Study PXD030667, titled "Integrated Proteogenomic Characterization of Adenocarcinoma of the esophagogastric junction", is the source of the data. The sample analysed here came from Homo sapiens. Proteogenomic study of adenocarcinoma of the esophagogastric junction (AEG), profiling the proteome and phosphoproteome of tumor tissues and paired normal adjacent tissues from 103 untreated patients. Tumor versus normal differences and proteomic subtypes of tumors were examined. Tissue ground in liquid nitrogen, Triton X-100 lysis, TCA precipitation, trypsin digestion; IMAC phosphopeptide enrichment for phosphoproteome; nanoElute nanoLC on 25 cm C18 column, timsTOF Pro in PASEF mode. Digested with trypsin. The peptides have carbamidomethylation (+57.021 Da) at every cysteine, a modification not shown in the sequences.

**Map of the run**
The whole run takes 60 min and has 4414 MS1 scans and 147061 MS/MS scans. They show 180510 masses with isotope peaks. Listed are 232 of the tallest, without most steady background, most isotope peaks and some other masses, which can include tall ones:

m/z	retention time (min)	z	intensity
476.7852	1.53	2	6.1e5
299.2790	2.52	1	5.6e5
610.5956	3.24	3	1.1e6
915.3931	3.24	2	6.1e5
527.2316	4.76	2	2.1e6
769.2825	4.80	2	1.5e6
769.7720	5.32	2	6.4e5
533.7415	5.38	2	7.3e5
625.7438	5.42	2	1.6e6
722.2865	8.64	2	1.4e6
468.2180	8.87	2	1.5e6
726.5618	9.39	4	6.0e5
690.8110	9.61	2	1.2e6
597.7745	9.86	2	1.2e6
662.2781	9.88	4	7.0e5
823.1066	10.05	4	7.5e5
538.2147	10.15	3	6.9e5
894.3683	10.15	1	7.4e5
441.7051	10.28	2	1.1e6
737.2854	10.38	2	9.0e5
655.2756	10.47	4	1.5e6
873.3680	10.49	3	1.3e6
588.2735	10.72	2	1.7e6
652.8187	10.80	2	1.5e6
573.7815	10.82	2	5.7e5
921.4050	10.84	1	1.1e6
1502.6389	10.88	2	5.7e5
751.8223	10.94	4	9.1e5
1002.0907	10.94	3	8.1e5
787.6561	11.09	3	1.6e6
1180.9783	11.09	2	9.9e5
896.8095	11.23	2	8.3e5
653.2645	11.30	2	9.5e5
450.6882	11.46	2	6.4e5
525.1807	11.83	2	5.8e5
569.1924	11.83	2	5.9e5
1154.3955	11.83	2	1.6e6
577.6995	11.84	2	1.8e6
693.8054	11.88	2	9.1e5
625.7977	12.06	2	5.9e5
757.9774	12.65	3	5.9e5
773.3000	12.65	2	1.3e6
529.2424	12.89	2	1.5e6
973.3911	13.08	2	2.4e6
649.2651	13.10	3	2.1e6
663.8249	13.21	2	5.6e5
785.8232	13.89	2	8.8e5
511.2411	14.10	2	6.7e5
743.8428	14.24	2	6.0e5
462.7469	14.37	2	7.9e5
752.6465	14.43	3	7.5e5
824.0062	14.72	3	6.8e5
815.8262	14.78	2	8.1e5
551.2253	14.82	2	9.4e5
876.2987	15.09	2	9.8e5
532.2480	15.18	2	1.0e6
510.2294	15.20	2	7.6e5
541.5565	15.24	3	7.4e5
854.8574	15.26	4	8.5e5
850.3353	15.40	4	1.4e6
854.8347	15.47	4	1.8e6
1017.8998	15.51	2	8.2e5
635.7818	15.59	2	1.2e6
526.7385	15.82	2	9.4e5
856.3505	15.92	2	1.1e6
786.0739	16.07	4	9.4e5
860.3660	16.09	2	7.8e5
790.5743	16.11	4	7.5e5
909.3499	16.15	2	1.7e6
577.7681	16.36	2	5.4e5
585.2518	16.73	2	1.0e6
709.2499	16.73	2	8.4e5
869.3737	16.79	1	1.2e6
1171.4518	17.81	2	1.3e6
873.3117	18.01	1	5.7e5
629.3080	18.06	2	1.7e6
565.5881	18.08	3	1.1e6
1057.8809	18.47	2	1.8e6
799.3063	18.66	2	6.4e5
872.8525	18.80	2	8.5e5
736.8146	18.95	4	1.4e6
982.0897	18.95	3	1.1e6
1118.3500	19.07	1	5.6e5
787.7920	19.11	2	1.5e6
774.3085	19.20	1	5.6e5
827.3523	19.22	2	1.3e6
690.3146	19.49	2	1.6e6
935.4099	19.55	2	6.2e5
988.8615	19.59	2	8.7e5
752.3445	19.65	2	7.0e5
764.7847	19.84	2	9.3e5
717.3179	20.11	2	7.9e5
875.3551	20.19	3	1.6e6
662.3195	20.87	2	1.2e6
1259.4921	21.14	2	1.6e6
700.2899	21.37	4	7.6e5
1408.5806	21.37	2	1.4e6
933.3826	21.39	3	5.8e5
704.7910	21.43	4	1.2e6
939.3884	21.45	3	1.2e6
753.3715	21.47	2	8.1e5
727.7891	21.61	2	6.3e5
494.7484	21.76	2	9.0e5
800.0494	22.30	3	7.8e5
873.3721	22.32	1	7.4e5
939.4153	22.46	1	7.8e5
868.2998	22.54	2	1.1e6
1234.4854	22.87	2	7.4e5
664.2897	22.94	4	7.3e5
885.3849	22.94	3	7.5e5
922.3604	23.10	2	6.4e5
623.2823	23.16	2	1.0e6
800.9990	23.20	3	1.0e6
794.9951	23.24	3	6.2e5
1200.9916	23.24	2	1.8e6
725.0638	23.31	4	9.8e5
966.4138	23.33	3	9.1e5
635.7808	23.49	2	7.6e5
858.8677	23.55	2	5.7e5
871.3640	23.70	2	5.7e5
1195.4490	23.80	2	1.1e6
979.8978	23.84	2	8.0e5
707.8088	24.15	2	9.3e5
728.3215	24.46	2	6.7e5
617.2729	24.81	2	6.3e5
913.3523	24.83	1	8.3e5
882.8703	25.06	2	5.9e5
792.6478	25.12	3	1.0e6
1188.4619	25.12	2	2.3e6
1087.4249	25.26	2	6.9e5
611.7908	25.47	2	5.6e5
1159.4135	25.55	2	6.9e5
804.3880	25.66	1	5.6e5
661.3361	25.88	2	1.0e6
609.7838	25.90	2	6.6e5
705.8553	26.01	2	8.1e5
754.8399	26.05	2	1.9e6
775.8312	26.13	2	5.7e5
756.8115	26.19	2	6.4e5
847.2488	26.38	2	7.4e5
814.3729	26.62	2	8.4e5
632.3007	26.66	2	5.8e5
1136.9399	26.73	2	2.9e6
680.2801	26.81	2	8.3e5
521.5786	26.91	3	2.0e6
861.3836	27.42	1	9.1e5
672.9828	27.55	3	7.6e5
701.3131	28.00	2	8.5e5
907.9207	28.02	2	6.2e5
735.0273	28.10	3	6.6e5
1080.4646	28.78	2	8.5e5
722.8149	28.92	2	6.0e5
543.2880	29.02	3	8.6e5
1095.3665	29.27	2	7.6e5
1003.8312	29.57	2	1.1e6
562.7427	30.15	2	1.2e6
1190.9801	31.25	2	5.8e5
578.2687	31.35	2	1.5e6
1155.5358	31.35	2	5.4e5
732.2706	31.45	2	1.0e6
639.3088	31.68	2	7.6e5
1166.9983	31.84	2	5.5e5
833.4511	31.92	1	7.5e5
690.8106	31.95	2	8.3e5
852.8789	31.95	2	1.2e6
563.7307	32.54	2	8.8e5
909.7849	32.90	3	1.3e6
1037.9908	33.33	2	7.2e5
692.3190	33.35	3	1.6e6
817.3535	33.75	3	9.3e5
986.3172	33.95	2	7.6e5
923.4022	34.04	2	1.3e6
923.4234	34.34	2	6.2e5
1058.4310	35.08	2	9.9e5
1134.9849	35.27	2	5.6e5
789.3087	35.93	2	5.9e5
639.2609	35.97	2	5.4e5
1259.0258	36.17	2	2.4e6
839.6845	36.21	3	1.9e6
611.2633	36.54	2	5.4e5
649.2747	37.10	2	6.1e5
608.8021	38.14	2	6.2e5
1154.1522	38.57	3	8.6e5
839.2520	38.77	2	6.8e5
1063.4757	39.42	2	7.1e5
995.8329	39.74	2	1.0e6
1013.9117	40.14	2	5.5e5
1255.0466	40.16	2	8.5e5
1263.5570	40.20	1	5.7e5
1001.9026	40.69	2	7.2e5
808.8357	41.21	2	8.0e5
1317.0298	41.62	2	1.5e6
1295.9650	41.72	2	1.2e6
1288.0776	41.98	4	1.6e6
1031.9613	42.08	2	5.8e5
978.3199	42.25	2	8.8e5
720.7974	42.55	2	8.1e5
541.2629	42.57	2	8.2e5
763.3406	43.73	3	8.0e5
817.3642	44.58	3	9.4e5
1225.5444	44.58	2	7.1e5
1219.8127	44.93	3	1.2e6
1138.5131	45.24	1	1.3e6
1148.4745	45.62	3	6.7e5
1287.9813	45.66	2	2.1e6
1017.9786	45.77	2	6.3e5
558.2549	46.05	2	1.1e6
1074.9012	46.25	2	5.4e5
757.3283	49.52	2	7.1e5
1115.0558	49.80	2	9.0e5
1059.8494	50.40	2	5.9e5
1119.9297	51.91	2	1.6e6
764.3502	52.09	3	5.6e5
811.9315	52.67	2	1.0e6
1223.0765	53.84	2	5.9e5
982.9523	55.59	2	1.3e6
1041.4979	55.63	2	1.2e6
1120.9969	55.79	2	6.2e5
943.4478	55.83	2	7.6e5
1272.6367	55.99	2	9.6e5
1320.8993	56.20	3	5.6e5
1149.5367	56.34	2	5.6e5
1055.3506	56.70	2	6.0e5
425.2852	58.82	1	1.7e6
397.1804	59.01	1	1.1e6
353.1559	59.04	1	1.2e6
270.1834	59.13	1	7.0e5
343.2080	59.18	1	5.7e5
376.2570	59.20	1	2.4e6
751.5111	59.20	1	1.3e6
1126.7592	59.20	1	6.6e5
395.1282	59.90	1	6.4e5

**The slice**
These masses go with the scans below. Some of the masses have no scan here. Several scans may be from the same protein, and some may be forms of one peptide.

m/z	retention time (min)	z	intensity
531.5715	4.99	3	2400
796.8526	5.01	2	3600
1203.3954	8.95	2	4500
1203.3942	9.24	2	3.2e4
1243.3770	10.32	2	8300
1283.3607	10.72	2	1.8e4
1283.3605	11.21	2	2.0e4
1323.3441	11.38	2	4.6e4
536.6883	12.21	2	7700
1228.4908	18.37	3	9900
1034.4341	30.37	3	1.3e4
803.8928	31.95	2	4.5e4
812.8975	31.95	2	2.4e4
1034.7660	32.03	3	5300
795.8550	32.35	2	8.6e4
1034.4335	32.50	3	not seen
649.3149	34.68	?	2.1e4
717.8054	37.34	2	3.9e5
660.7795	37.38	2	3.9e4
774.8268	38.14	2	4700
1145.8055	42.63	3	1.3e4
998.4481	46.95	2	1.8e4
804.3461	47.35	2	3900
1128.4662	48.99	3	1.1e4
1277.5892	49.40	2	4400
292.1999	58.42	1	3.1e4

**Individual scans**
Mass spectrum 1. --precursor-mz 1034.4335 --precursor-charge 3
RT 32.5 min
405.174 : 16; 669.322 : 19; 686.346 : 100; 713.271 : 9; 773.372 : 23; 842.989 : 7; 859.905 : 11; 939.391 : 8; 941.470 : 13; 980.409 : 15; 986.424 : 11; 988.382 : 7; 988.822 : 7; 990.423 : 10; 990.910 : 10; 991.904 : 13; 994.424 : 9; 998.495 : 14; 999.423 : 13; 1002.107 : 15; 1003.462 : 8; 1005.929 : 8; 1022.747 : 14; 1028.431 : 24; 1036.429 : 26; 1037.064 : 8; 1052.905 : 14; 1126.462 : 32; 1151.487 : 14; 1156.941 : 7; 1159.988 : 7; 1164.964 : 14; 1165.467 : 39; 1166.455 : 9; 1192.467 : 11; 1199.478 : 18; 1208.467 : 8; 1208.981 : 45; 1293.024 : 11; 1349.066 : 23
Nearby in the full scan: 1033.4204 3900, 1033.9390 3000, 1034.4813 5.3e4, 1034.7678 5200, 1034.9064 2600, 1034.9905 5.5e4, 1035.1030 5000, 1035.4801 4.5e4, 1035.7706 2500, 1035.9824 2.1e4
Shortlist:
1) EQAEGS(+79.97)EPTSGTEGPEHSVNGPASPALNQGS, probability 0.55
2) EQAEGSEPTS(+79.97)GTEGPEHSVNGPASPALNQGS, probability 0.20
3) EQAEGSEPT(+79.97)SGTEGPEHSVNGPASPALNQGS, probability 0.10
4) other, probability 0.15
Localization is not certain.
Protein: Receptor-type tyrosine-protein phosphatase C (PTPRC, P08575)
Ions assigned (best match): 405.17 = y4; 686.35 = y7 +PAL; 773.37 = y8 +S; 941.47 = y10 +PA; 998.50 = y11 +G; 859.91 = y18++; 1003.46 = y21++ +GTE; 1164.96 = b23++; 1208.47 = b24++ +S; 1349.07 = b27++ +PAL; 669.32 = y7-NH3; 713.27 = b7-H3PO4; 1199.48 = b24-H2O++; 1028.43 = precursor-H2O+++; 1165.47 = b23++ isotope

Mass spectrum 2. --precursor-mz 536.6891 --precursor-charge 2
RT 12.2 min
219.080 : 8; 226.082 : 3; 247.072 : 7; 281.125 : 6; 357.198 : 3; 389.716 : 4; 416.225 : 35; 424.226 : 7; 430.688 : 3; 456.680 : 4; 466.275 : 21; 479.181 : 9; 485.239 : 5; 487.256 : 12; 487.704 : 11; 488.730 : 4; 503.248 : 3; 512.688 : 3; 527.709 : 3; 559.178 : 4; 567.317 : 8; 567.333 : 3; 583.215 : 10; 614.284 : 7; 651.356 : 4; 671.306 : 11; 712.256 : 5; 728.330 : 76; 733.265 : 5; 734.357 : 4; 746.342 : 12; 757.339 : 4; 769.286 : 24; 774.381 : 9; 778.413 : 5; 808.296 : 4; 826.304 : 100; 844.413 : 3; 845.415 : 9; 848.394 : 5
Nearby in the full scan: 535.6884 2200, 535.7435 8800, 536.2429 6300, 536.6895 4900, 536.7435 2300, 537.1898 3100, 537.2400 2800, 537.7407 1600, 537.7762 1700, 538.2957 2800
Shortlist:
1) DMGGES(+79.97)PGSR, probability 0.99
Protein: Lipopolysaccharide-responsive and beige-like anchor protein (LRBA, P50851)
Ions assigned: 416.23 = y4; 583.22 = y5 +S(+79.97); 712.26 = y6 +E; 769.29 = y7 +G; 826.30 = y8 +G; 479.18 = y9++ +M; 247.07 = b2 +DM; 485.24 = y5-H3PO4; 614.28 = y6-H3PO4; 671.31 = y7-H3PO4; 728.33 = y8-H3PO4; 808.30 = y8-H2O; 559.18 = b6-H3PO4; 219.08 = a2; 487.70 = precursor-H3PO4++

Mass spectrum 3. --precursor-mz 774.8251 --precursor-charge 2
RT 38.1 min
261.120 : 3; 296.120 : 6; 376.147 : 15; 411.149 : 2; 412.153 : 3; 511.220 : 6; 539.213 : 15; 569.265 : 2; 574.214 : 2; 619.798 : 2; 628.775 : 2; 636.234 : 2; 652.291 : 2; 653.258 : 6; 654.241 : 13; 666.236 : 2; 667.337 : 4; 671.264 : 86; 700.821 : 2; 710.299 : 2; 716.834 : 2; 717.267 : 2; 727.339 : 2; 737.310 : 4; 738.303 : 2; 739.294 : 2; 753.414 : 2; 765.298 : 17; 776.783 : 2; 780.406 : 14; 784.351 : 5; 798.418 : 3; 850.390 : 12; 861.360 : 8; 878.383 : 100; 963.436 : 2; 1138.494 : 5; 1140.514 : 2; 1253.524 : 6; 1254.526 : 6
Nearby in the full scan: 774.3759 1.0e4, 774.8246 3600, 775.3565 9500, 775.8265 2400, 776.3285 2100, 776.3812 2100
Shortlist:
1) NRNS(+79.97)NVIPYDYN, probability 0.99
Protein: Receptor-type tyrosine-protein phosphatase C (PTPRC, P08575)
Ions assigned: 296.12 = y2 +YN; 411.15 = y3 +D; 574.21 = y4 +Y; 671.26 = y5 +P; 784.35 = y6 +I; 666.24 = b5; 765.30 = b6 +V; 878.38 = b7 +I; 1138.49 = b9 +PY; 1253.52 = b10 +D; 653.26 = y5-H2O; 654.24 = y5-NH3; 780.41 = b7-H3PO4; 861.36 = b7-NH3; 737.31 = a6; 850.39 = a7; 261.12 = int. PY; 376.15 = int. PYD; 539.21 = int. PYDY; 1254.53 = b10 isotope

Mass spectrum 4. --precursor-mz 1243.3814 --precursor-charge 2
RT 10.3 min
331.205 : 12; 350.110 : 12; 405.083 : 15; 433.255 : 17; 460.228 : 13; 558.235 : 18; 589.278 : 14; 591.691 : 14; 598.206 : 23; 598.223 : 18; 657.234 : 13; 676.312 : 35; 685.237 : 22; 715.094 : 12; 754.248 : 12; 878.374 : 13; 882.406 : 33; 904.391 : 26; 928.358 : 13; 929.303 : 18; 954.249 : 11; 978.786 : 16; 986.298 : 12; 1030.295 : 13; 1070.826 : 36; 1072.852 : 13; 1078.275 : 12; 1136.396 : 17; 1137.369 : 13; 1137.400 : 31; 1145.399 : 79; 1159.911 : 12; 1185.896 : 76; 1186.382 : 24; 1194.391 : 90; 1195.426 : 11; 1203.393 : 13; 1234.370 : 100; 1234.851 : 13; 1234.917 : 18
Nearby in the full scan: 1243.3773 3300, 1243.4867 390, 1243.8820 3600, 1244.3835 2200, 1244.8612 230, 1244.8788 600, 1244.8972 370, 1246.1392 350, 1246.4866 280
Shortlist:
1) ESEHDSDES(+79.97)S(+79.97)DDDSDSEEPSK, probability 0.75
2) ESEHDSDESS(+79.97)DDDS(+79.97)DSEEPSK, probability 0.05
3) other, probability 0.20
Localization is not certain.
Protein: Receptor-type tyrosine-protein phosphatase C (PTPRC, P08575), if the peptide is right
Ions assigned (best match): 589.28 = y5; 676.31 = y6 +S; 878.37 = y8 +SD; 1070.83 = y18++; 598.21 = b5; 685.24 = b6 +S; 929.30 = b8 +DE; 1078.28 = b18++; 1194.39 = precursor-H3PO4++; 1234.37 = precursor-H2O++; 1234.85 = precursor-NH3++

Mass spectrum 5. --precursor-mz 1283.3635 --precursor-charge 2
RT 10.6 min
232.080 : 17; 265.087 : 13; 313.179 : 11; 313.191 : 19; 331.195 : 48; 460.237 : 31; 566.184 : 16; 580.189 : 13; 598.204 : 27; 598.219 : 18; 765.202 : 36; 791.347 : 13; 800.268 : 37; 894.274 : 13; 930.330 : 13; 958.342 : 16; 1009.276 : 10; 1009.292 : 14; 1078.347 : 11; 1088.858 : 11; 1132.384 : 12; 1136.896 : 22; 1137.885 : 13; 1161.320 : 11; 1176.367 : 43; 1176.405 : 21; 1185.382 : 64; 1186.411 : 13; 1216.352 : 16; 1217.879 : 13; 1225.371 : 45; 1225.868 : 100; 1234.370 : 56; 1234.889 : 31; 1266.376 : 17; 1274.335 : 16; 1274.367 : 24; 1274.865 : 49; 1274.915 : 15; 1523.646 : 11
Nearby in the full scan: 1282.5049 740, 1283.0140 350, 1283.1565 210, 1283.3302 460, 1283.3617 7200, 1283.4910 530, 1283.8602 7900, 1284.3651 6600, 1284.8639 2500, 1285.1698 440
Shortlist:
1) ESEHDSDES(+79.97)S(+79.97)DDDS(+79.97)DSEEPSK, probability 0.25
2) ESEHDSDES(+79.97)S(+79.97)DDDSDS(+79.97)EEPSK, probability 0.10
3) ESEHDS(+79.97)DESS(+79.97)DDDS(+79.97)DSEEPSK, probability 0.10
4) ESEHDS(+79.97)DES(+79.97)SDDDS(+79.97)DSEEPSK, probability 0.10
5) other, probability 0.45
Localization is not certain.
Protein: Receptor-type tyrosine-protein phosphatase C (PTPRC, P08575), if the peptide is right
Ions assigned (best match): 331.20 = y3 +PSK; 460.24 = y4 +E; 791.35 = y7 +DSE; 958.34 = y8 +S(+79.97); 598.20 = b5; 800.27 = b7 +SD; 313.19 = y3-H2O; 580.19 = b5-H2O; 1161.32 = b20-H3PO4++; 1234.37 = precursor-H3PO4++; 1274.37 = precursor-H2O++; 1274.87 = precursor-NH3++

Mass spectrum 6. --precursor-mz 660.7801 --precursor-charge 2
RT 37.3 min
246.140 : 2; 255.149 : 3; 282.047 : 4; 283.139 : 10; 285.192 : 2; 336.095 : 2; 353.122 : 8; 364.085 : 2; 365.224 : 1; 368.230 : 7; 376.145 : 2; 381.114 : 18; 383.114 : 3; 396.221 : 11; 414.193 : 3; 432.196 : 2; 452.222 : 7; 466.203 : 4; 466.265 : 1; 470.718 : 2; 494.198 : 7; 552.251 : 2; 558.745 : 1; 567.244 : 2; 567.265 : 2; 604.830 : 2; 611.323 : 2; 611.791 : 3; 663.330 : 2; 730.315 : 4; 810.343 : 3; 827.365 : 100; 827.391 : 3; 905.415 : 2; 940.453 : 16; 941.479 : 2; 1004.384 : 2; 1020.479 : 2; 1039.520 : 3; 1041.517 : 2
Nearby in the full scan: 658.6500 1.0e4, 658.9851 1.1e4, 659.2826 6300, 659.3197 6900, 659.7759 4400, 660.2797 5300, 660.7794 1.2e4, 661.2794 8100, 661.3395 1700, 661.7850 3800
Shortlist:
1) S(+79.97)NVIPYDYNR, probability 0.99
Protein: Receptor-type tyrosine-protein phosphatase C (PTPRC, P08575)
Ions assigned: 452.22 = y3 +YNR; 567.24 = y4 +D; 730.32 = y5 +Y; 827.37 = y6 +P; 414.19 = y6++; 940.45 = y7 +I; 1039.52 = y8 +V; 282.05 = b2 +S(+79.97)N; 381.11 = b3 +V; 494.20 = b4 +I; 810.34 = y6-NH3; 283.14 = b3-H3PO4; 364.09 = b3-NH3; 396.22 = b4-H3PO4; 353.12 = a3; 466.20 = a4; 611.79 = precursor-H3PO4++

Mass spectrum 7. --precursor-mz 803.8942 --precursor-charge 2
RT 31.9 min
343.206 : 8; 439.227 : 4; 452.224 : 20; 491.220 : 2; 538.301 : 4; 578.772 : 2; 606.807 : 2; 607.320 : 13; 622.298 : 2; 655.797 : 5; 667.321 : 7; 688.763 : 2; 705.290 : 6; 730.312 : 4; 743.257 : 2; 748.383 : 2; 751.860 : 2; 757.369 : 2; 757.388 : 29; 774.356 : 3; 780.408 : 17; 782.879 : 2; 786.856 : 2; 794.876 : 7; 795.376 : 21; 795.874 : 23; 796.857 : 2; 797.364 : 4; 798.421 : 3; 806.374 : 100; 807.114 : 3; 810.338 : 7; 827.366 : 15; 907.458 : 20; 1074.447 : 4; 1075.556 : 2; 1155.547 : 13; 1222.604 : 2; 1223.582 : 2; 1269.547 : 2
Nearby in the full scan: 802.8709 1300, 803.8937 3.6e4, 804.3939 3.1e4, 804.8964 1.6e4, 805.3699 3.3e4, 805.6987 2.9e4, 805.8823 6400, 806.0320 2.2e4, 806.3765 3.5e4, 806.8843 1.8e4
Shortlist:
1) NRNS(-18.01)NVIPYDYNR, probability 0.35
2) other, probability 0.65
Protein: Receptor-type tyrosine-protein phosphatase C (PTPRC, P08575), if the peptide is right
Ions assigned: 452.22 = y3 +YNR; 730.31 = y5 +YD; 827.37 = y6 +P; 667.32 = b6; 780.41 = b7 +I; 439.23 = b8++ +P; 1155.55 = b10 +YD; 810.34 = y6-NH3; 794.88 = precursor-H2O++; 795.38 = precursor-NH3++; 795.87 = precursor-NH3++ isotope

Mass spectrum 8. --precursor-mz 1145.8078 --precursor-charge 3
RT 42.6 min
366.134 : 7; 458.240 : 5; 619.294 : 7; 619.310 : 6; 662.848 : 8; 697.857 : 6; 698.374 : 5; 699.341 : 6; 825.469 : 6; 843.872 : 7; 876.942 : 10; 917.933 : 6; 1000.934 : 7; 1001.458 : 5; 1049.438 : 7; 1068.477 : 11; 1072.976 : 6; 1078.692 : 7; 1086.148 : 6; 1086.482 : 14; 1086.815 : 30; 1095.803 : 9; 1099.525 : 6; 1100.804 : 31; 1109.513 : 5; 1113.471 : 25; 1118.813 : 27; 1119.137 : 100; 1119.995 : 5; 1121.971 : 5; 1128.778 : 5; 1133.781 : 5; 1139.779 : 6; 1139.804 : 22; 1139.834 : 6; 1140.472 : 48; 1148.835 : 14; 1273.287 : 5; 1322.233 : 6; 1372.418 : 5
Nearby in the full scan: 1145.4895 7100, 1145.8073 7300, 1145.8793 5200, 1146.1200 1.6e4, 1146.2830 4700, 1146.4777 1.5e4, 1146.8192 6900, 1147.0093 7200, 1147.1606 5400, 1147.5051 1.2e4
Shortlist: unknown

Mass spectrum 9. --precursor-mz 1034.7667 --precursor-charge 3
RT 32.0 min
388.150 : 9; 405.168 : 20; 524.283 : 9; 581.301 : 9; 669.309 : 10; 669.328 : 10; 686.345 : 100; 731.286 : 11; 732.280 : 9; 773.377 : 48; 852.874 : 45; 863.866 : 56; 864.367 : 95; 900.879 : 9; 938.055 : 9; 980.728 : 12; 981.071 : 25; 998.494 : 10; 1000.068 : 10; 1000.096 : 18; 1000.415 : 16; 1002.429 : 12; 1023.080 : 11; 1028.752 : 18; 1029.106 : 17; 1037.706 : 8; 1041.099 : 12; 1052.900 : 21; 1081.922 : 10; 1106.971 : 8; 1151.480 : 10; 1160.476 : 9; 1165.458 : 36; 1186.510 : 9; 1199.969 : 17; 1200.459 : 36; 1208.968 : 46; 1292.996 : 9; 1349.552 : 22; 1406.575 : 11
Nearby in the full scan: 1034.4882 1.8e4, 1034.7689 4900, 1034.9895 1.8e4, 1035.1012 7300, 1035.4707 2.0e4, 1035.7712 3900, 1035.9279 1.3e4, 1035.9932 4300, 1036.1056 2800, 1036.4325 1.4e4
Shortlist:
1) EQAEGSEPTSGTEGPEHS(+79.97)VN(+0.98)GPASPALNQGS, probability 0.60
2) other, probability 0.40
Protein: Receptor-type tyrosine-protein phosphatase C (PTPRC, P08575), if the peptide is right
Ions assigned: 405.17 = y4; 686.35 = y7 +PAL; 773.38 = y8 +S; 998.49 = y11 +GPA; 1186.51 = y24++; 731.29 = b7; 1052.90 = b20++; 1165.46 = b23++ +GPA; 1208.97 = b24++ +S; 1293.00 = b26++ +PA; 1349.55 = b27++ +L; 1406.58 = b28++ +N; 388.15 = y4-NH3; 669.33 = y7-NH3; 1199.97 = b24-H2O++; 1200.46 = b24-NH3++; 1028.75 = precursor-H2O+++; 1029.11 = precursor-NH3+++; 524.28 = int. PALNQ; 581.30 = int. PALNQG

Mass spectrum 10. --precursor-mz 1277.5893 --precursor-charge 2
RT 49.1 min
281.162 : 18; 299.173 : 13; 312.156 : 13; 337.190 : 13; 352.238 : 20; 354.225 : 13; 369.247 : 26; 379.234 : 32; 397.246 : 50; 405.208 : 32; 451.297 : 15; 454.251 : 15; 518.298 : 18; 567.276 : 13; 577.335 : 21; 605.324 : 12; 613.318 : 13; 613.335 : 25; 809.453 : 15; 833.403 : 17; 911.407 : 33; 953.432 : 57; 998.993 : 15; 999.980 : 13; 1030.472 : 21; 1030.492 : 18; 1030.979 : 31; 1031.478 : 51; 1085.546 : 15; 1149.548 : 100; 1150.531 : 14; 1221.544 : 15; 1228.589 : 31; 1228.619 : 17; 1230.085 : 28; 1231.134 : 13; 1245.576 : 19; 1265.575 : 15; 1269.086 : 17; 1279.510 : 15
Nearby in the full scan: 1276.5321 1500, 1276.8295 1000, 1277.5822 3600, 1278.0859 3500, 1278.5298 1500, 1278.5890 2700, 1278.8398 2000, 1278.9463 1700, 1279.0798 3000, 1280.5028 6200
Shortlist:
1) LPSVPTVDSVS(+79.97)QDPVSNM(+15.99)SITER, probability 0.50
2) LPSVPTVDS(+79.97)VSQDPVSNM(+15.99)SITER, probability 0.35
3) other, probability 0.15
Localization is not certain.
Protein: Lipopolysaccharide-responsive and beige-like anchor protein (LRBA, P50851)
Ions assigned (best match): 405.21 = y3 +TER; 518.30 = y4 +I; 605.32 = y5 +S; 953.43 = y8 +SNM(+15.99); 1149.55 = y10 +PV; 397.25 = b4; 809.45 = b8; 1030.49 = y19-H3PO4++; 379.23 = b4-H2O; 577.34 = b6-H2O; 369.25 = a4; 1228.59 = precursor-H3PO4++; 1269.09 = precursor-NH3++; 312.16 = int. DPV

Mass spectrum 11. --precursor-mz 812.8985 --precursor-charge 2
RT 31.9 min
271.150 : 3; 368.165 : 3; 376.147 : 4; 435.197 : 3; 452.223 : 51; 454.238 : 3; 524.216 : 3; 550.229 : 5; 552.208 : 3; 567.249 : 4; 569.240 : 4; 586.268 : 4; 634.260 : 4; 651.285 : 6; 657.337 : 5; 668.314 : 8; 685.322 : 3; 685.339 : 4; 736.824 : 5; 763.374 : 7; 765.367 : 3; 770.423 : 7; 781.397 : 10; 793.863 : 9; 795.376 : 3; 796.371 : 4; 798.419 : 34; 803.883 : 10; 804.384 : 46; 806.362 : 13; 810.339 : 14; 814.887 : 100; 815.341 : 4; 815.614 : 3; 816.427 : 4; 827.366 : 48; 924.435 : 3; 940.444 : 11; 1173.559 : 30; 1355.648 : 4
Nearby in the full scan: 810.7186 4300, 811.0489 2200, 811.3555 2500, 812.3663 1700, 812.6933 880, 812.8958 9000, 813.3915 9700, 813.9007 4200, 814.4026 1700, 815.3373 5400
Relative to scan 6, this peptide measures about 304.24 Da heavier. Shared peaks include that scan's y3, y4, y6 and y7. Moved by the same mass: scan 6's b3 to 685.34 (b6 here), b4 to 798.42 (b7 here).
Shortlist:
1) NRNSNVIPYDYNR, probability 0.99
Protein: Receptor-type tyrosine-protein phosphatase C (PTPRC, P08575)
Ions assigned: 452.22 = y3 +YNR; 567.25 = y4 +D; 827.37 = y6 +PY; 940.44 = y7 +I; 271.15 = b2 +NR; 586.27 = b5 +NSN; 685.34 = b6 +V; 798.42 = b7 +I; 1173.56 = b10 +PYD; 435.20 = y3-NH3; 550.23 = y4-NH3; 810.34 = y6-NH3; 368.17 = b3-NH3; 569.24 = b5-NH3; 668.31 = b6-NH3; 781.40 = b7-NH3; 657.34 = a6; 770.42 = a7; 803.88 = precursor-H2O++; 804.38 = precursor-NH3++; 376.15 = int. PYD

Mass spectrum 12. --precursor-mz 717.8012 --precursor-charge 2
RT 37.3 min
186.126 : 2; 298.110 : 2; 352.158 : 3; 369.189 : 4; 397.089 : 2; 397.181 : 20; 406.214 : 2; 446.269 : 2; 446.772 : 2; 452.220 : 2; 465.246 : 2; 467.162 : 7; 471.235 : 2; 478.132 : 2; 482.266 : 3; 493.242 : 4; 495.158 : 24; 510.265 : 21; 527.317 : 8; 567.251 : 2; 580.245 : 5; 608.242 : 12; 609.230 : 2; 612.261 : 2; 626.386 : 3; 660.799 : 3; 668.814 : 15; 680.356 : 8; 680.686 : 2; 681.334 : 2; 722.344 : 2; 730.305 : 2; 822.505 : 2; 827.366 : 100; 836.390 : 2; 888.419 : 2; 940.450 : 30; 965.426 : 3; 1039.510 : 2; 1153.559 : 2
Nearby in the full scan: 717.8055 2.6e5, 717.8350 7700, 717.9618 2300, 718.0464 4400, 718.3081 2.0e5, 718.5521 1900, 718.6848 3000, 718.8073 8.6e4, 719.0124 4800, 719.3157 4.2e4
Compared with scan 6, the neutral mass is about 114.04 Da heavier. Recurring here: scan 6's y3, y4, y5, y6, y7 and y8. Shifted by that mass: scan 6's b3 to 495.16 (b4 here), b4 to 608.24 (b5 here).
Shortlist:
1) NS(+79.97)NVIPYDYNR, probability 0.99
Protein: Receptor-type tyrosine-protein phosphatase C (PTPRC, P08575)
Ions assigned: 452.22 = y3 +YNR; 567.25 = y4 +D; 730.31 = y5 +Y; 827.37 = y6 +P; 940.45 = y7 +I; 1039.51 = y8 +V; 1153.56 = y9 +N; 495.16 = b4; 608.24 = b5 +I; 298.11 = b3-H3PO4; 397.18 = b4-H3PO4; 478.13 = b4-NH3; 510.27 = b5-H3PO4; 467.16 = a4; 580.25 = a5; 668.81 = precursor-H3PO4++

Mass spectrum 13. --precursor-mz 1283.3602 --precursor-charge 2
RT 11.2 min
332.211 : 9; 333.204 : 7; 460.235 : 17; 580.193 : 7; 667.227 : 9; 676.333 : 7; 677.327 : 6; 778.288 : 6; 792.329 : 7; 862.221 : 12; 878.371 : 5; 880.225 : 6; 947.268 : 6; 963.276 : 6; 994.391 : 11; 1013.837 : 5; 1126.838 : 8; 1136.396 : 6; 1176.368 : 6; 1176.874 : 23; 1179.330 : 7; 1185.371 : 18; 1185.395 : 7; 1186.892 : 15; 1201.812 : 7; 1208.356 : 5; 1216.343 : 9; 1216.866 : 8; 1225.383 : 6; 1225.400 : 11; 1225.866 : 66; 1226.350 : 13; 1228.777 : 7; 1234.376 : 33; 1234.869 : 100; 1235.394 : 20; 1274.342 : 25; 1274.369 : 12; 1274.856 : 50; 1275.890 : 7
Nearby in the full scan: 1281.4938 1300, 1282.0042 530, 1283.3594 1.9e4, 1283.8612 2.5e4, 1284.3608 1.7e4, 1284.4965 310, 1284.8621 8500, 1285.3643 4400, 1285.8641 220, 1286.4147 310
Shortlist:
1) ES(+79.97)EHDSDES(+79.97)S(+79.97)DDDSDSEEPSK, probability 0.20
2) ES(+79.97)EHDS(+79.97)DESS(+79.97)DDDSDSEEPSK, probability 0.10
3) ES(+79.97)EHDS(+79.97)DES(+79.97)SDDDSDSEEPSK, probability 0.10
4) ES(+79.97)EHDSDESSDDDS(+79.97)DS(+79.97)EEPSK, probability 0.05
5) other, probability 0.55
Localization is not certain.
Protein: Receptor-type tyrosine-protein phosphatase C (PTPRC, P08575), if the peptide is right
Ions assigned (best match): 460.24 = y4; 878.37 = y8; 880.23 = b7; 1126.84 = y19-NH3++; 580.19 = b5-H3PO4; 667.23 = b6-H3PO4; 862.22 = b7-H2O; 1234.38 = precursor-H3PO4++; 1274.37 = precursor-H2O++; 1274.86 = precursor-NH3++

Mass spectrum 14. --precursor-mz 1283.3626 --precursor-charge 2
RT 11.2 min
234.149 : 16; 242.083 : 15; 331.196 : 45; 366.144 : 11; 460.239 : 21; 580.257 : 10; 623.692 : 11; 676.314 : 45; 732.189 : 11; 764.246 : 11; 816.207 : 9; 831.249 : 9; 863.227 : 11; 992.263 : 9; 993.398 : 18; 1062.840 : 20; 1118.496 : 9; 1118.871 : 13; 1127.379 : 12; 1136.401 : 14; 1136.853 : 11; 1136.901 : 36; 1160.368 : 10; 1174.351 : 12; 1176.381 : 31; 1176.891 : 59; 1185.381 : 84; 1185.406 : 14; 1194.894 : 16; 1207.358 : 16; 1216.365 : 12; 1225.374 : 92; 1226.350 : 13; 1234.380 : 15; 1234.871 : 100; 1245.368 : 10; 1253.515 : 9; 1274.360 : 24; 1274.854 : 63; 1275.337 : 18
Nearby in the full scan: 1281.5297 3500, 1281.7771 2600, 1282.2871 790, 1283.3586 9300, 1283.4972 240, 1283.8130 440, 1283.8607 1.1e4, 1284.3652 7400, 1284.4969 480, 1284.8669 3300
Shortlist:
1) ES(+79.97)EHDS(+79.97)DESS(+79.97)DDDSDSEEPSK, probability 0.25
2) ES(+79.97)EHDS(+79.97)DES(+79.97)SDDDSDSEEPSK, probability 0.20
3) ES(+79.97)EHDSDES(+79.97)S(+79.97)DDDSDSEEPSK, probability 0.20
4) ESEHDS(+79.97)DES(+79.97)S(+79.97)DDDSDSEEPSK, probability 0.10
5) other, probability 0.25
Localization is not certain.
Protein: Receptor-type tyrosine-protein phosphatase C (PTPRC, P08575), if the peptide is right
Ions assigned (best match): 331.20 = y3 +PSK; 460.24 = y4 +E; 676.31 = y6 +SE; 993.40 = y9 +DSD; 1234.38 = precursor-H3PO4++; 1274.36 = precursor-H2O++; 1274.85 = precursor-NH3++

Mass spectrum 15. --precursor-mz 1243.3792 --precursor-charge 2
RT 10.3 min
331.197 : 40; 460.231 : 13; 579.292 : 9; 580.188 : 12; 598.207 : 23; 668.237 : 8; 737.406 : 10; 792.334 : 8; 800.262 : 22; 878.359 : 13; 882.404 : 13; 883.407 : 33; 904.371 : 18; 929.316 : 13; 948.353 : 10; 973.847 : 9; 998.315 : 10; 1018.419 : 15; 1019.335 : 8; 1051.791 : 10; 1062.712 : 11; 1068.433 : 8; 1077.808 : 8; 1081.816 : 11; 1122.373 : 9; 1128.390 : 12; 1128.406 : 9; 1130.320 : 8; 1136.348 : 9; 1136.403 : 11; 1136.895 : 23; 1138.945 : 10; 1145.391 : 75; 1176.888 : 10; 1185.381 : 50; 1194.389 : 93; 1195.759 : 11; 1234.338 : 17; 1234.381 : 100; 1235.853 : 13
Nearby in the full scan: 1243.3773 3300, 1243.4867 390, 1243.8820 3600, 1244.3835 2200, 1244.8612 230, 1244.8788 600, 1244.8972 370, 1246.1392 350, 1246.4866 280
Shortlist:
1) ESEHDSDES(+79.97)S(+79.97)DDDSDSEEPSK, probability 0.60
2) ESEHDSDESSDDDS(+79.97)DS(+79.97)EEPSK, probability 0.05
3) ESEHDSDESS(+79.97)DDDS(+79.97)DSEEPSK, probability 0.05
4) ESEHDSDES(+79.97)SDDDS(+79.97)DSEEPSK, probability 0.05
5) other, probability 0.25
Localization is not certain.
Protein: Receptor-type tyrosine-protein phosphatase C (PTPRC, P08575), if the peptide is right
Ions assigned (best match): 331.20 = y3 +PSK; 460.23 = y4 +E; 878.36 = y8; 598.21 = b5; 800.26 = b7 +SD; 929.32 = b8 +E; 580.19 = b5-H2O; 998.32 = b9-H3PO4; 1077.81 = b19-H3PO4++; 1194.39 = precursor-H3PO4++; 1234.38 = precursor-H2O++

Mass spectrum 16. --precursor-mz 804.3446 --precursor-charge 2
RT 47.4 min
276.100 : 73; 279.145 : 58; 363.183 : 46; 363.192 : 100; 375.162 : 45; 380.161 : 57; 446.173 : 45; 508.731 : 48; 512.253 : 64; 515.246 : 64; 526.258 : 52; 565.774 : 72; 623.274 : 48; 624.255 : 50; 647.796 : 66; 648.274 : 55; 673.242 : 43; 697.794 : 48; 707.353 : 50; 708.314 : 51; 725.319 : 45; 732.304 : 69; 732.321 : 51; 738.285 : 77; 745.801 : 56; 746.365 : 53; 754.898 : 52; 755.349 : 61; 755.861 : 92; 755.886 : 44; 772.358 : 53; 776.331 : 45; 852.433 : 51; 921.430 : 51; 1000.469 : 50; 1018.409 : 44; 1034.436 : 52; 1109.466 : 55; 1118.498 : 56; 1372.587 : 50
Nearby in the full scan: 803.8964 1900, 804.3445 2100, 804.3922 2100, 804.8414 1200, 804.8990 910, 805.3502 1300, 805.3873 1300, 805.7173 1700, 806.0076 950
Shortlist:
1) GSAMQVS(+79.97)PLM(+15.99)FTDK, probability 0.80
2) GSAM(+15.99)QVS(+79.97)PLMFTDK, probability 0.05
Localization is not certain.
Protein: Lipopolysaccharide-responsive and beige-like anchor protein (LRBA, P50851)
Ions assigned (best match): 363.19 = y3 +TDK; 1034.44 = y8; 732.32 = y12++; 1000.47 = b10-H3PO4; 755.35 = precursor-H3PO4++

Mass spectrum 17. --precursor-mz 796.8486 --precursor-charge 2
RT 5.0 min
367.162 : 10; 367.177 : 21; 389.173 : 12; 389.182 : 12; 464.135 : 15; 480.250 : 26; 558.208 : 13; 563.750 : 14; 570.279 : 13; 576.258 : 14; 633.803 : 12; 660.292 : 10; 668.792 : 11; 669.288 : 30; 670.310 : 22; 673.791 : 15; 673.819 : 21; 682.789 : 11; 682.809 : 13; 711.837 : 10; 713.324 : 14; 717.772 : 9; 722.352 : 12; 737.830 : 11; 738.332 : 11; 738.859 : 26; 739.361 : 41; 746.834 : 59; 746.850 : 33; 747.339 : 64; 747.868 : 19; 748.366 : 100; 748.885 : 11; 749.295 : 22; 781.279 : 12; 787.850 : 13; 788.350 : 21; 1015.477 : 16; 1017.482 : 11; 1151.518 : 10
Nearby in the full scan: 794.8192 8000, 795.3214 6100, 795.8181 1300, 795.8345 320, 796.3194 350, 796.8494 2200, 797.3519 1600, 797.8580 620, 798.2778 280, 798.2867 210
Shortlist:
1) TQHIGNQEENKS(+79.97)K, probability 0.90
Protein: Receptor-type tyrosine-protein phosphatase C (PTPRC, P08575)
Ions assigned: 367.18 = b3 +TQH; 480.25 = b4 +I; 1151.52 = b10; 576.26 = b10++; 1015.48 = y9-H3PO4; 673.79 = y11-NH3++; 737.83 = y12-NH3++; 747.87 = precursor-H3PO4++; 787.85 = precursor-H2O++; 788.35 = precursor-NH3++; 738.33 = y12-NH3++ isotope

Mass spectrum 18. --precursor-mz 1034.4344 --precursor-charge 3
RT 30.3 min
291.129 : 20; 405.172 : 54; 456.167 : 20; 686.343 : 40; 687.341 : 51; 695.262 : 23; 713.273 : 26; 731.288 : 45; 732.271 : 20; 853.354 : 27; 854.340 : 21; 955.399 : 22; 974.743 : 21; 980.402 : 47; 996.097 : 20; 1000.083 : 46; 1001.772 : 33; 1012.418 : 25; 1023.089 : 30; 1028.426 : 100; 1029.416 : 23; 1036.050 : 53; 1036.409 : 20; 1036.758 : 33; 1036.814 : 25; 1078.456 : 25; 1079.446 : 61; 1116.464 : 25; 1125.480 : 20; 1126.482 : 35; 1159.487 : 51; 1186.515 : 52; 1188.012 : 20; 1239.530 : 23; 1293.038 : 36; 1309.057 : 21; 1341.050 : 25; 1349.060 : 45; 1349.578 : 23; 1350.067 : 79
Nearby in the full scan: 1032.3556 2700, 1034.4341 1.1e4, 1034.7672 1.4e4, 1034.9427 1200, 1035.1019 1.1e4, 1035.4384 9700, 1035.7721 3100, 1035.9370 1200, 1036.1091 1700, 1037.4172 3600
Shortlist:
1) EQAEGSEPTSGTEGPEHSVNGPAS(+79.97)PALNQGS, probability 0.60
2) other, probability 0.40
Protein: Receptor-type tyrosine-protein phosphatase C (PTPRC, P08575), if the peptide is right
Ions assigned: 291.13 = y3 +QGS; 405.17 = y4 +N; 686.34 = y7 +PAL; 853.35 = y8 +S(+79.97); 1078.46 = y11 +GPA; 731.29 = b7; 955.40 = b19++; 1012.42 = b20++ +N; 1349.06 = b27++; 713.27 = b7-H2O; 1116.46 = b23-NH3++; 1159.49 = b24-H3PO4++; 1001.77 = precursor-H3PO4+++; 1028.43 = precursor-H2O+++

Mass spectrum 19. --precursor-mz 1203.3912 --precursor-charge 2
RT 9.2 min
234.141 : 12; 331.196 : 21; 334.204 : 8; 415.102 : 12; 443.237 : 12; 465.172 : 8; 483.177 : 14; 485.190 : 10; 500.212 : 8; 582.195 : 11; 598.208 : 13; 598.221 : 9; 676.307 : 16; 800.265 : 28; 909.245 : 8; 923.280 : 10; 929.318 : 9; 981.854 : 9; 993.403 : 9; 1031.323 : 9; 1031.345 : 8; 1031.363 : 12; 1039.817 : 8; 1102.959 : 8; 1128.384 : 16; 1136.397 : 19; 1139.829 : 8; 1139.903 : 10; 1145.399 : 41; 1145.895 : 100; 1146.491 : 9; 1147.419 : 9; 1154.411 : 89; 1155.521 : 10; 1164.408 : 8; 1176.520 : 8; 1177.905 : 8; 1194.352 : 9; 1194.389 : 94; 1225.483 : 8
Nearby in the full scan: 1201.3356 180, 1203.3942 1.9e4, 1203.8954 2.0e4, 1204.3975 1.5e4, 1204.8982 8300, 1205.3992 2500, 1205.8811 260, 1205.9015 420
Shortlist:
1) ESEHDSDESS(+79.97)DDDSDSEEPSK, probability 0.50
2) ESEHDSDES(+79.97)SDDDSDSEEPSK, probability 0.40
3) ESEHDSDESSDDDS(+79.97)DSEEPSK, probability 0.05
Localization is not certain.
Protein: Receptor-type tyrosine-protein phosphatase C (PTPRC, P08575)
Ions assigned (best match): 234.14 = y2 +SK; 331.20 = y3 +P; 676.31 = y6 +SEE; 993.40 = y9 +DSD; 483.18 = b4; 598.21 = b5 +D; 800.27 = b7 +SD; 929.32 = b8 +E; 909.25 = b16++; 981.85 = y18-H3PO4++; 465.17 = b4-H2O; 1154.41 = precursor-H3PO4++; 1194.39 = precursor-H2O++

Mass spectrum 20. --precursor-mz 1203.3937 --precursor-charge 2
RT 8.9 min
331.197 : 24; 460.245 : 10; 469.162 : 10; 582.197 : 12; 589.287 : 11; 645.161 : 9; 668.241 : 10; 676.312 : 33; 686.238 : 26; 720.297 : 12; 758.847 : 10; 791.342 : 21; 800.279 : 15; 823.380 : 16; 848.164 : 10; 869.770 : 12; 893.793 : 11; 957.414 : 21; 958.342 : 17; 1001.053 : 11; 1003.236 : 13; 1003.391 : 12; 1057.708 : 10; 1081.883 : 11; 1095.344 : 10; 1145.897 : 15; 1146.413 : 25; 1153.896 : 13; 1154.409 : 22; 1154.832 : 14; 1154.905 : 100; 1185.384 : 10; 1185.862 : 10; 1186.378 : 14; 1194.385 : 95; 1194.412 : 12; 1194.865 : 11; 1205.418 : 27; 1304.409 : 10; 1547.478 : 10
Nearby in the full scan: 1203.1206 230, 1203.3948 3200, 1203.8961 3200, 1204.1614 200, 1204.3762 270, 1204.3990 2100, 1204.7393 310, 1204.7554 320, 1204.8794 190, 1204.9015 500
Shortlist:
1) ESEHDSDESSDDDS(+79.97)DSEEPSK, probability 0.65
2) ESEHDSDESS(+79.97)DDDSDSEEPSK, probability 0.10
3) ESEHDSDES(+79.97)SDDDSDSEEPSK, probability 0.10
4) other, probability 0.15
Localization is not certain.
Protein: Receptor-type tyrosine-protein phosphatase C (PTPRC, P08575)
Ions assigned (best match): 331.20 = y3 +PSK; 460.25 = y4 +E; 589.29 = y5 +E; 676.31 = y6 +S; 791.34 = y7 +D; 958.34 = y8 +S(+79.97); 1095.34 = y19++; 800.28 = b7; 1154.41 = precursor-H3PO4++; 1194.39 = precursor-H2O++; 1194.87 = precursor-NH3++

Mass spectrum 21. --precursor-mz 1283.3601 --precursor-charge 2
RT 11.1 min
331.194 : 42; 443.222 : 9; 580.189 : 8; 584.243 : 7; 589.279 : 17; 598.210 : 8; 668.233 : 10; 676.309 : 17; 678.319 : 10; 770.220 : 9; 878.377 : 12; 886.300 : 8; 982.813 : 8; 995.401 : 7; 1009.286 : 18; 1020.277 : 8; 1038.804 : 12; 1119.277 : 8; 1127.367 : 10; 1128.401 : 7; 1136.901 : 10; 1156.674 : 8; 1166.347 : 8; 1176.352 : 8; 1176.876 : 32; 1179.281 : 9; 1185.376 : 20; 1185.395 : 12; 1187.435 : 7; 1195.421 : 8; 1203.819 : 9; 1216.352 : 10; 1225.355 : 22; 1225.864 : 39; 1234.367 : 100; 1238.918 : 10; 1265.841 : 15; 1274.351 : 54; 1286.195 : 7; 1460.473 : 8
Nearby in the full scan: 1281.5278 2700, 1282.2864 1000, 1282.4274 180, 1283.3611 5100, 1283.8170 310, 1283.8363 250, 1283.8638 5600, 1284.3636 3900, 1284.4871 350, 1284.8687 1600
Shortlist:
1) ESEHDS(+79.97)DES(+79.97)S(+79.97)DDDSDSEEPSK, probability 0.50
2) ESEHDS(+79.97)DESS(+79.97)DDDS(+79.97)DSEEPSK, probability 0.15
3) ESEHDS(+79.97)DES(+79.97)SDDDS(+79.97)DSEEPSK, probability 0.10
4) other, probability 0.25
Localization is not certain.
Protein: Receptor-type tyrosine-protein phosphatase C (PTPRC, P08575), if the peptide is right
Ions assigned (best match): 331.19 = y3 +PSK; 589.28 = y5 +EE; 676.31 = y6 +S; 878.38 = y8 +SD; 598.21 = b5; 1009.29 = b8 +S(+79.97)DE; 443.22 = y4-NH3; 770.22 = y13-H2O++; 580.19 = b5-H2O; 1234.37 = precursor-H3PO4++; 1274.35 = precursor-H2O++

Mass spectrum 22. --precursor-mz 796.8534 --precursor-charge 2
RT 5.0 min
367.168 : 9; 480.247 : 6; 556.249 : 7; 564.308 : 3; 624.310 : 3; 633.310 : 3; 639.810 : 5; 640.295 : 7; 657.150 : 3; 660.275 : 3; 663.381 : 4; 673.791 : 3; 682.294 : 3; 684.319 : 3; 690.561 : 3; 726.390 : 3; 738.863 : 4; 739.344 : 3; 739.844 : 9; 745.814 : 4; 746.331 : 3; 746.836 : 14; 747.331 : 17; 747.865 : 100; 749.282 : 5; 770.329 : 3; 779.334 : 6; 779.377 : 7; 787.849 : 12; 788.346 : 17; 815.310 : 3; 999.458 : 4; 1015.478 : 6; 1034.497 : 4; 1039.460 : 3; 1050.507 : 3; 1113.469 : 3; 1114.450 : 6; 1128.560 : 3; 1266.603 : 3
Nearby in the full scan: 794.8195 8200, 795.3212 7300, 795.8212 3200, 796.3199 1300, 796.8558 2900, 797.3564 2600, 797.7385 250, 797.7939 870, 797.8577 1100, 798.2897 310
Shortlist:
1) TQHIGNQEENKS(+79.97)K, probability 0.99
Protein: Receptor-type tyrosine-protein phosphatase C (PTPRC, P08575)
Ions assigned: 556.25 = y4; 1113.47 = y9; 682.29 = y11++ +HI; 746.33 = y12++ +Q; 367.17 = b3 +TQH; 480.25 = b4 +I; 779.38 = b7 +GNQ; 640.30 = b11++; 1015.48 = y9-H3PO4; 1128.56 = y10-H3PO4; 673.79 = y11-NH3++; 633.31 = b6-H2O; 747.87 = precursor-H3PO4++; 787.85 = precursor-H2O++; 788.35 = precursor-NH3++

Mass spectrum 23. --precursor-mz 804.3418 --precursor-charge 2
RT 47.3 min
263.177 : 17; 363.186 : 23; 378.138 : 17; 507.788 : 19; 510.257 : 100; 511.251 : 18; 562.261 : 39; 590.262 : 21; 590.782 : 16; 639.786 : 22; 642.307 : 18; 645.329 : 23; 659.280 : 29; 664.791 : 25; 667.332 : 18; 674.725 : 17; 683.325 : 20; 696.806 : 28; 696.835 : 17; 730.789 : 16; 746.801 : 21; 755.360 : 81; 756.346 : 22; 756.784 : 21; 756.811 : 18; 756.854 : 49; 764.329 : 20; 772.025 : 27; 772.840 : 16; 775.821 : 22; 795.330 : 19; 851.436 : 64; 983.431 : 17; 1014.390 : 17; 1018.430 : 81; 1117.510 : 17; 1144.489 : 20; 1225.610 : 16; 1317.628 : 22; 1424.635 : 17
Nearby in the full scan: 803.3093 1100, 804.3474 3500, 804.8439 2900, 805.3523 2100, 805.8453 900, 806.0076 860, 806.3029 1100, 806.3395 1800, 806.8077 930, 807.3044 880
Shortlist:
1) GSAM(+15.99)QVS(+79.97)PLMFTDK, probability 0.99
Protein: Lipopolysaccharide-responsive and beige-like anchor protein (LRBA, P50851)
Ions assigned: 363.19 = y3 +TDK; 510.26 = y4 +F; 851.44 = y7 +PLM; 1018.43 = y8 +S(+79.97); 1117.51 = y9 +V; 696.81 = y11++ +M(+15.99)Q; 775.82 = y13++ +SA; 590.26 = b6; 683.33 = y12-H3PO4++; 659.28 = b7-H3PO4; 756.35 = b8-H3PO4; 755.36 = precursor-H3PO4++; 795.33 = precursor-H2O++

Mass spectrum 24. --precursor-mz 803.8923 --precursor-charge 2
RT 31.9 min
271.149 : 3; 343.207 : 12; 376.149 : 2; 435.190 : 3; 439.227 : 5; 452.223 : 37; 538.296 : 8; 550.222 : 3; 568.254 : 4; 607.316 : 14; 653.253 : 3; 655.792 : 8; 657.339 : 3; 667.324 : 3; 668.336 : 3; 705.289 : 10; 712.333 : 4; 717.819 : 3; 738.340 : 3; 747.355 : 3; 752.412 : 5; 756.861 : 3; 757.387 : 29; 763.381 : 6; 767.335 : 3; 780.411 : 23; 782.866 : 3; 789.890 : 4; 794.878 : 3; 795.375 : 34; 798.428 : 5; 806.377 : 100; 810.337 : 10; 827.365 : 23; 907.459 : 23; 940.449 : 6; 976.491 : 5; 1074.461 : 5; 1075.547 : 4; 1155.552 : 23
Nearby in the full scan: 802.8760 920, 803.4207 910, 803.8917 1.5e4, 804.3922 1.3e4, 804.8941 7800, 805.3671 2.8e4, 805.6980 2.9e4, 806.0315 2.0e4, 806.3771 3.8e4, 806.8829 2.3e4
Relative to scan 11, the neutral mass is about 18.01 Da lighter. Shared peaks include scan 11's b2, y3, y6 and y7. Moved by the same mass: scan 11's b5 to 568.25, b6 to 667.32, b7 to 780.41, b10 to 1155.55.
Shortlist:
1) NRNS(-18.01)NVIPYDYNR, probability 0.85
2) other, probability 0.15
Protein: Receptor-type tyrosine-protein phosphatase C (PTPRC, P08575)
Ions assigned: 452.22 = y3 +YNR; 827.37 = y6 +PYD; 940.45 = y7 +I; 271.15 = b2 +NR; 568.25 = b5 +NS(-18.01)N; 667.32 = b6 +V; 780.41 = b7 +I; 1155.55 = b10 +PYD; 550.22 = y4-NH3; 810.34 = y6-NH3; 763.38 = b7-NH3; 752.41 = a7; 794.88 = precursor-H2O++; 795.38 = precursor-NH3++; 376.15 = int. PYD; 653.25 = int. PYDYN

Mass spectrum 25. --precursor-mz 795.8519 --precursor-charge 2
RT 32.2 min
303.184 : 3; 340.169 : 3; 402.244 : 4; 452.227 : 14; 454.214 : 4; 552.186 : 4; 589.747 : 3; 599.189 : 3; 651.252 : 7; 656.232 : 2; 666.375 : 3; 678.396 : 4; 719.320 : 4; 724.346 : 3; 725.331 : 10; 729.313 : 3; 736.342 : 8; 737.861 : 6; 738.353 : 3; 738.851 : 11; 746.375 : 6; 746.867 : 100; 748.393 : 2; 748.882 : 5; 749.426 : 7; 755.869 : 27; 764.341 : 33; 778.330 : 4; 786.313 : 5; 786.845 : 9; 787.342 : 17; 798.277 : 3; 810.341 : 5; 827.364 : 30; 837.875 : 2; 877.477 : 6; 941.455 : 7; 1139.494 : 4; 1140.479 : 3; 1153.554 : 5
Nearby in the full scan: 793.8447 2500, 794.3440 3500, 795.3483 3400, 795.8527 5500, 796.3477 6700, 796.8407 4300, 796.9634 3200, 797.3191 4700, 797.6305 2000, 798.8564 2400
Compared with scan 12, the neutral mass is about 156.10 Da heavier. Shared peaks include scan 12's y3, y6 and y9. Shifted by that mass: scan 12's b4 to 651.25 (b5 here), b5 to 764.34 (b6 here).
Shortlist:
1) RNS(+79.97)NVIPYDYNR, probability 0.75
2) other, probability 0.25
Protein: Receptor-type tyrosine-protein phosphatase C (PTPRC, P08575), if the peptide is right
Ions assigned: 452.23 = y3 +YNR; 827.36 = y6 +PYD; 1153.55 = y9 +NVI; 552.19 = b4; 651.25 = b5 +V; 764.34 = b6 +I; 1139.49 = b9 +PYD; 810.34 = y6-NH3; 340.17 = b3-H3PO4; 454.21 = b4-H3PO4; 666.38 = b6-H3PO4; 736.34 = a6; 746.87 = precursor-H3PO4++; 786.85 = precursor-H2O++; 787.34 = precursor-NH3++

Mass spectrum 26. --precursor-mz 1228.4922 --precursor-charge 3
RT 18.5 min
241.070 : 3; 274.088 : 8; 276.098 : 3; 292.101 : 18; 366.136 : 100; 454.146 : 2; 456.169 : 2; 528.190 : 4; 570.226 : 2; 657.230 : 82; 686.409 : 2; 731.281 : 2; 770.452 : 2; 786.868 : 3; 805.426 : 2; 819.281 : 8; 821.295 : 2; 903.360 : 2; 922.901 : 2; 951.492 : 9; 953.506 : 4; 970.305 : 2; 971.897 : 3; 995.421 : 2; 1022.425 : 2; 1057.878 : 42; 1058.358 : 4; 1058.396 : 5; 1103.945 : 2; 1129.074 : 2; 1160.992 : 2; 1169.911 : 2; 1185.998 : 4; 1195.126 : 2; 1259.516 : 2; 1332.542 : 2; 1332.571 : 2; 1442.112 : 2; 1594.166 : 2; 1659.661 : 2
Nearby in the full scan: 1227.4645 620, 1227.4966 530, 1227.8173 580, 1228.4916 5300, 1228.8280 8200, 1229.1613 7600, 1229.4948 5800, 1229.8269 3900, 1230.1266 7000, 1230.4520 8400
Shortlist: unknown

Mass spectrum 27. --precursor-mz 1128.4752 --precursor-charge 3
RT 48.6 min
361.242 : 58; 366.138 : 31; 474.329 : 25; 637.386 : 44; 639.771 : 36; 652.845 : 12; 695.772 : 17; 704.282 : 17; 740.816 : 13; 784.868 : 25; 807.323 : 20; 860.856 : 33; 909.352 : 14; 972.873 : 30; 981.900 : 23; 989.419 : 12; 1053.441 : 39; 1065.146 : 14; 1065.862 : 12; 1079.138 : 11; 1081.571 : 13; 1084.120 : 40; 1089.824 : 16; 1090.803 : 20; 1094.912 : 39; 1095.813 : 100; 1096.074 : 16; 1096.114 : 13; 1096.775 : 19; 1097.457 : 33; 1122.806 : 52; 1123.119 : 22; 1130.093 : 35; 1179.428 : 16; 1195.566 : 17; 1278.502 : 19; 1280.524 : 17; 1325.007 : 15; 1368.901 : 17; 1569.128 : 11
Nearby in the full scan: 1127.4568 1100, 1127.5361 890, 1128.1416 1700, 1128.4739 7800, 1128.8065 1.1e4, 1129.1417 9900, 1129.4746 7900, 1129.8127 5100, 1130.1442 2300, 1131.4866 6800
Shortlist:
1) RQDEDYDEQVEES(+79.97)LQDEDDNDVYILTK, probability 0.90
Protein: Importin-5 (IPO5, O00410)
Ions assigned: 361.24 = y3 +LTK; 474.33 = y4 +I; 637.39 = y5 +Y; 1195.57 = y10; 1053.44 = y17++; 807.32 = b6; 1179.43 = b9 +DEQ; 1278.50 = b10 +V; 639.77 = b10++; 704.28 = b11++ +E; 972.87 = b15++; 1094.91 = b17++ +DE; 1280.52 = y21-NH3++; 695.77 = b11-NH3++; 1325.01 = b22-H3PO4++; 1095.81 = precursor-H3PO4+++; 1122.81 = precursor-NH3+++

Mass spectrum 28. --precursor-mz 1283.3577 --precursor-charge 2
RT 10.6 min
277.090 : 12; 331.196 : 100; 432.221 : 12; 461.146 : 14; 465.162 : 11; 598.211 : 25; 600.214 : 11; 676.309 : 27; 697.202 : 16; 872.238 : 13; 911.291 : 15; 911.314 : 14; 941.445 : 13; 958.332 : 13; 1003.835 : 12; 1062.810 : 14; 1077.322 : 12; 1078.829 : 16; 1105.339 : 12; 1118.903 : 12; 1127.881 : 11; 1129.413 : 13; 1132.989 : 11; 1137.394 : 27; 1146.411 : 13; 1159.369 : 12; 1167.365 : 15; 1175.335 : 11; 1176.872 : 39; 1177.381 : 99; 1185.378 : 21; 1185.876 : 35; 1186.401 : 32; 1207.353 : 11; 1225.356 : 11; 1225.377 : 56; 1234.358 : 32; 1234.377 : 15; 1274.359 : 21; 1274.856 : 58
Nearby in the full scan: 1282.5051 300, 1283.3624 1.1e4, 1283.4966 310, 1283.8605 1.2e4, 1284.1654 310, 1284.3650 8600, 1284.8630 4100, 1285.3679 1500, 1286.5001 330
Shortlist:
1) ESEHDS(+79.97)DESS(+79.97)DDDS(+79.97)DSEEPSK, probability 0.35
2) ESEHDS(+79.97)DES(+79.97)SDDDS(+79.97)DSEEPSK, probability 0.25
3) other, probability 0.40
Localization is not certain.
Protein: Receptor-type tyrosine-protein phosphatase C (PTPRC, P08575), if the peptide is right
Ions assigned (best match): 331.20 = y3 +PSK; 676.31 = y6 +SEE; 958.33 = y8 +S(+79.97)D; 1175.34 = y19++; 598.21 = b5; 465.16 = b4-H2O; 911.29 = b8-H3PO4; 1234.38 = precursor-H3PO4++; 1274.36 = precursor-H2O++; 1274.86 = precursor-NH3++; 461.15 = int. DSEE

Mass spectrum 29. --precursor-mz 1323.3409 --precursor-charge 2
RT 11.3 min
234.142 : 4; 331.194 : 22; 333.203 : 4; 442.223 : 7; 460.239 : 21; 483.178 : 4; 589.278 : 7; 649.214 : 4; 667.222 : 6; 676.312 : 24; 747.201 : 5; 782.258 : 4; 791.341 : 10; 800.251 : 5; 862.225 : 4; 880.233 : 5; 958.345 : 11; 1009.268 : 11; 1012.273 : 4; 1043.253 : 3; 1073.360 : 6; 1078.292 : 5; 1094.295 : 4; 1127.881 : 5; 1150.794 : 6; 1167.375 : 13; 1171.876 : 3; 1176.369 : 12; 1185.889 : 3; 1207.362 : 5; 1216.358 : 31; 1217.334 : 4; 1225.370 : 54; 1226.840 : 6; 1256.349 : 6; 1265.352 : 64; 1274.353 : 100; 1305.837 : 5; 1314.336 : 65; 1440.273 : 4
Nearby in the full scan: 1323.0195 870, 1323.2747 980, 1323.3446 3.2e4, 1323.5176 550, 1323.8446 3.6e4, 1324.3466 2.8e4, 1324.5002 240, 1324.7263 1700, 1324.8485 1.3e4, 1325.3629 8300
Shortlist:
1) ESEHDS(+79.97)DES(+79.97)S(+79.97)DDDS(+79.97)DSEEPSK, probability 0.75
2) ES(+79.97)EHDSDES(+79.97)S(+79.97)DDDS(+79.97)DSEEPSK, probability 0.15
Localization is not certain.
Protein: Receptor-type tyrosine-protein phosphatase C (PTPRC, P08575)
Ions assigned (best match): 234.14 = y2 +SK; 331.19 = y3 +P; 460.24 = y4 +E; 589.28 = y5 +E; 676.31 = y6 +S; 791.34 = y7 +D; 958.35 = y8 +S(+79.97); 1073.36 = y9 +D; 1150.79 = y18++; 483.18 = b4; 880.23 = b7 +DS(+79.97)D; 1009.27 = b8 +E; 442.22 = y4-H2O; 667.22 = b6-H3PO4; 747.20 = b6-H2O; 782.26 = b7-H3PO4; 862.23 = b7-H2O; 1078.29 = b9-H3PO4; 1440.27 = b11-H2O; 1274.35 = precursor-H3PO4++; 1314.34 = precursor-H2O++

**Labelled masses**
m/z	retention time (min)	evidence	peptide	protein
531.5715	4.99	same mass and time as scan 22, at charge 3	TQHIGNQEENKS(+79.97)K	PTPRC
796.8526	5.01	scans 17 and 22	TQHIGNQEENKS(+79.97)K	PTPRC
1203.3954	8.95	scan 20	ESEHDSDESSDDDS(+79.97)DSEEPSK (site uncertain)	PTPRC
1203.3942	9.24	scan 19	ESEHDSDESS(+79.97)DDDSDSEEPSK (site uncertain)	PTPRC
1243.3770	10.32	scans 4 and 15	ESEHDSDES(+79.97)S(+79.97)DDDSDSEEPSK (uncertain)	PTPRC, if the peptide is right
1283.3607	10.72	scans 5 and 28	ESEHDS(+79.97)DESS(+79.97)DDDS(+79.97)DSEEPSK (only a guess)	PTPRC, if the peptide is right
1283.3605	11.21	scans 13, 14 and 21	ESEHDS(+79.97)DES(+79.97)S(+79.97)DDDSDSEEPSK (only a guess)	PTPRC, if the peptide is right
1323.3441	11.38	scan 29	ESEHDS(+79.97)DES(+79.97)S(+79.97)DDDS(+79.97)DSEEPSK (site uncertain)	PTPRC
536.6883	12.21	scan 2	DMGGES(+79.97)PGSR	LRBA
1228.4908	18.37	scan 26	no label	-
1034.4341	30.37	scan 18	EQAEGSEPTSGTEGPEHSVNGPAS(+79.97)PALNQGS (uncertain)	PTPRC, if the peptide is right
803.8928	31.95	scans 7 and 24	NRNS(-18.01)NVIPYDYNR	PTPRC
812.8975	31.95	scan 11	NRNSNVIPYDYNR	PTPRC
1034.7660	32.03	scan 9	EQAEGSEPTSGTEGPEHS(+79.97)VN(+0.98)GPASPALNQGS (uncertain)	PTPRC, if the peptide is right
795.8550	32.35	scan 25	RNS(+79.97)NVIPYDYNR (uncertain)	PTPRC, if the peptide is right
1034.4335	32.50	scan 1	EQAEGS(+79.97)EPTSGTEGPEHSVNGPASPALNQGS (site uncertain)	PTPRC
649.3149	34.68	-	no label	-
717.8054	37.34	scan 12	NS(+79.97)NVIPYDYNR	PTPRC
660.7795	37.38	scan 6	S(+79.97)NVIPYDYNR	PTPRC
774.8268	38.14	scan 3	NRNS(+79.97)NVIPYDYN	PTPRC
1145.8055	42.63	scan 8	no label	-
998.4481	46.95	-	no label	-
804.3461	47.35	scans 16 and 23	GSAM(+15.99)QVS(+79.97)PLMFTDK	LRBA
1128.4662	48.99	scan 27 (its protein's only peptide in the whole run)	RQDEDYDEQVEES(+79.97)LQDEDDNDVYILTK	IPO5 (rests on one peptide)
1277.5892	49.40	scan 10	LPSVPTVDSVS(+79.97)QDPVSNM(+15.99)SITER (site uncertain)	LRBA
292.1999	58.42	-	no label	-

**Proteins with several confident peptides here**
- Scans 1, 3, 6, 11, 12, 17, 19, 20, 22, 24 and 29: 7 peptides of Receptor-type tyrosine-protein phosphatase C (PTPRC, P08575). These scans cover residues 959-984, 996-1016 and 1276-1306 of its 1306 residues. Scans 4, 5, 7, 9, 13, 14, 15, 18, 21, 25 and 28 may belong here too.
- Scans 2, 10, 16 and 23: 3 peptides of Lipopolysaccharide-responsive and beige-like anchor protein (LRBA, P50851). These scans cover residues 1762-1771, 1777-1799 and 2490-2503 of its 2863 residues.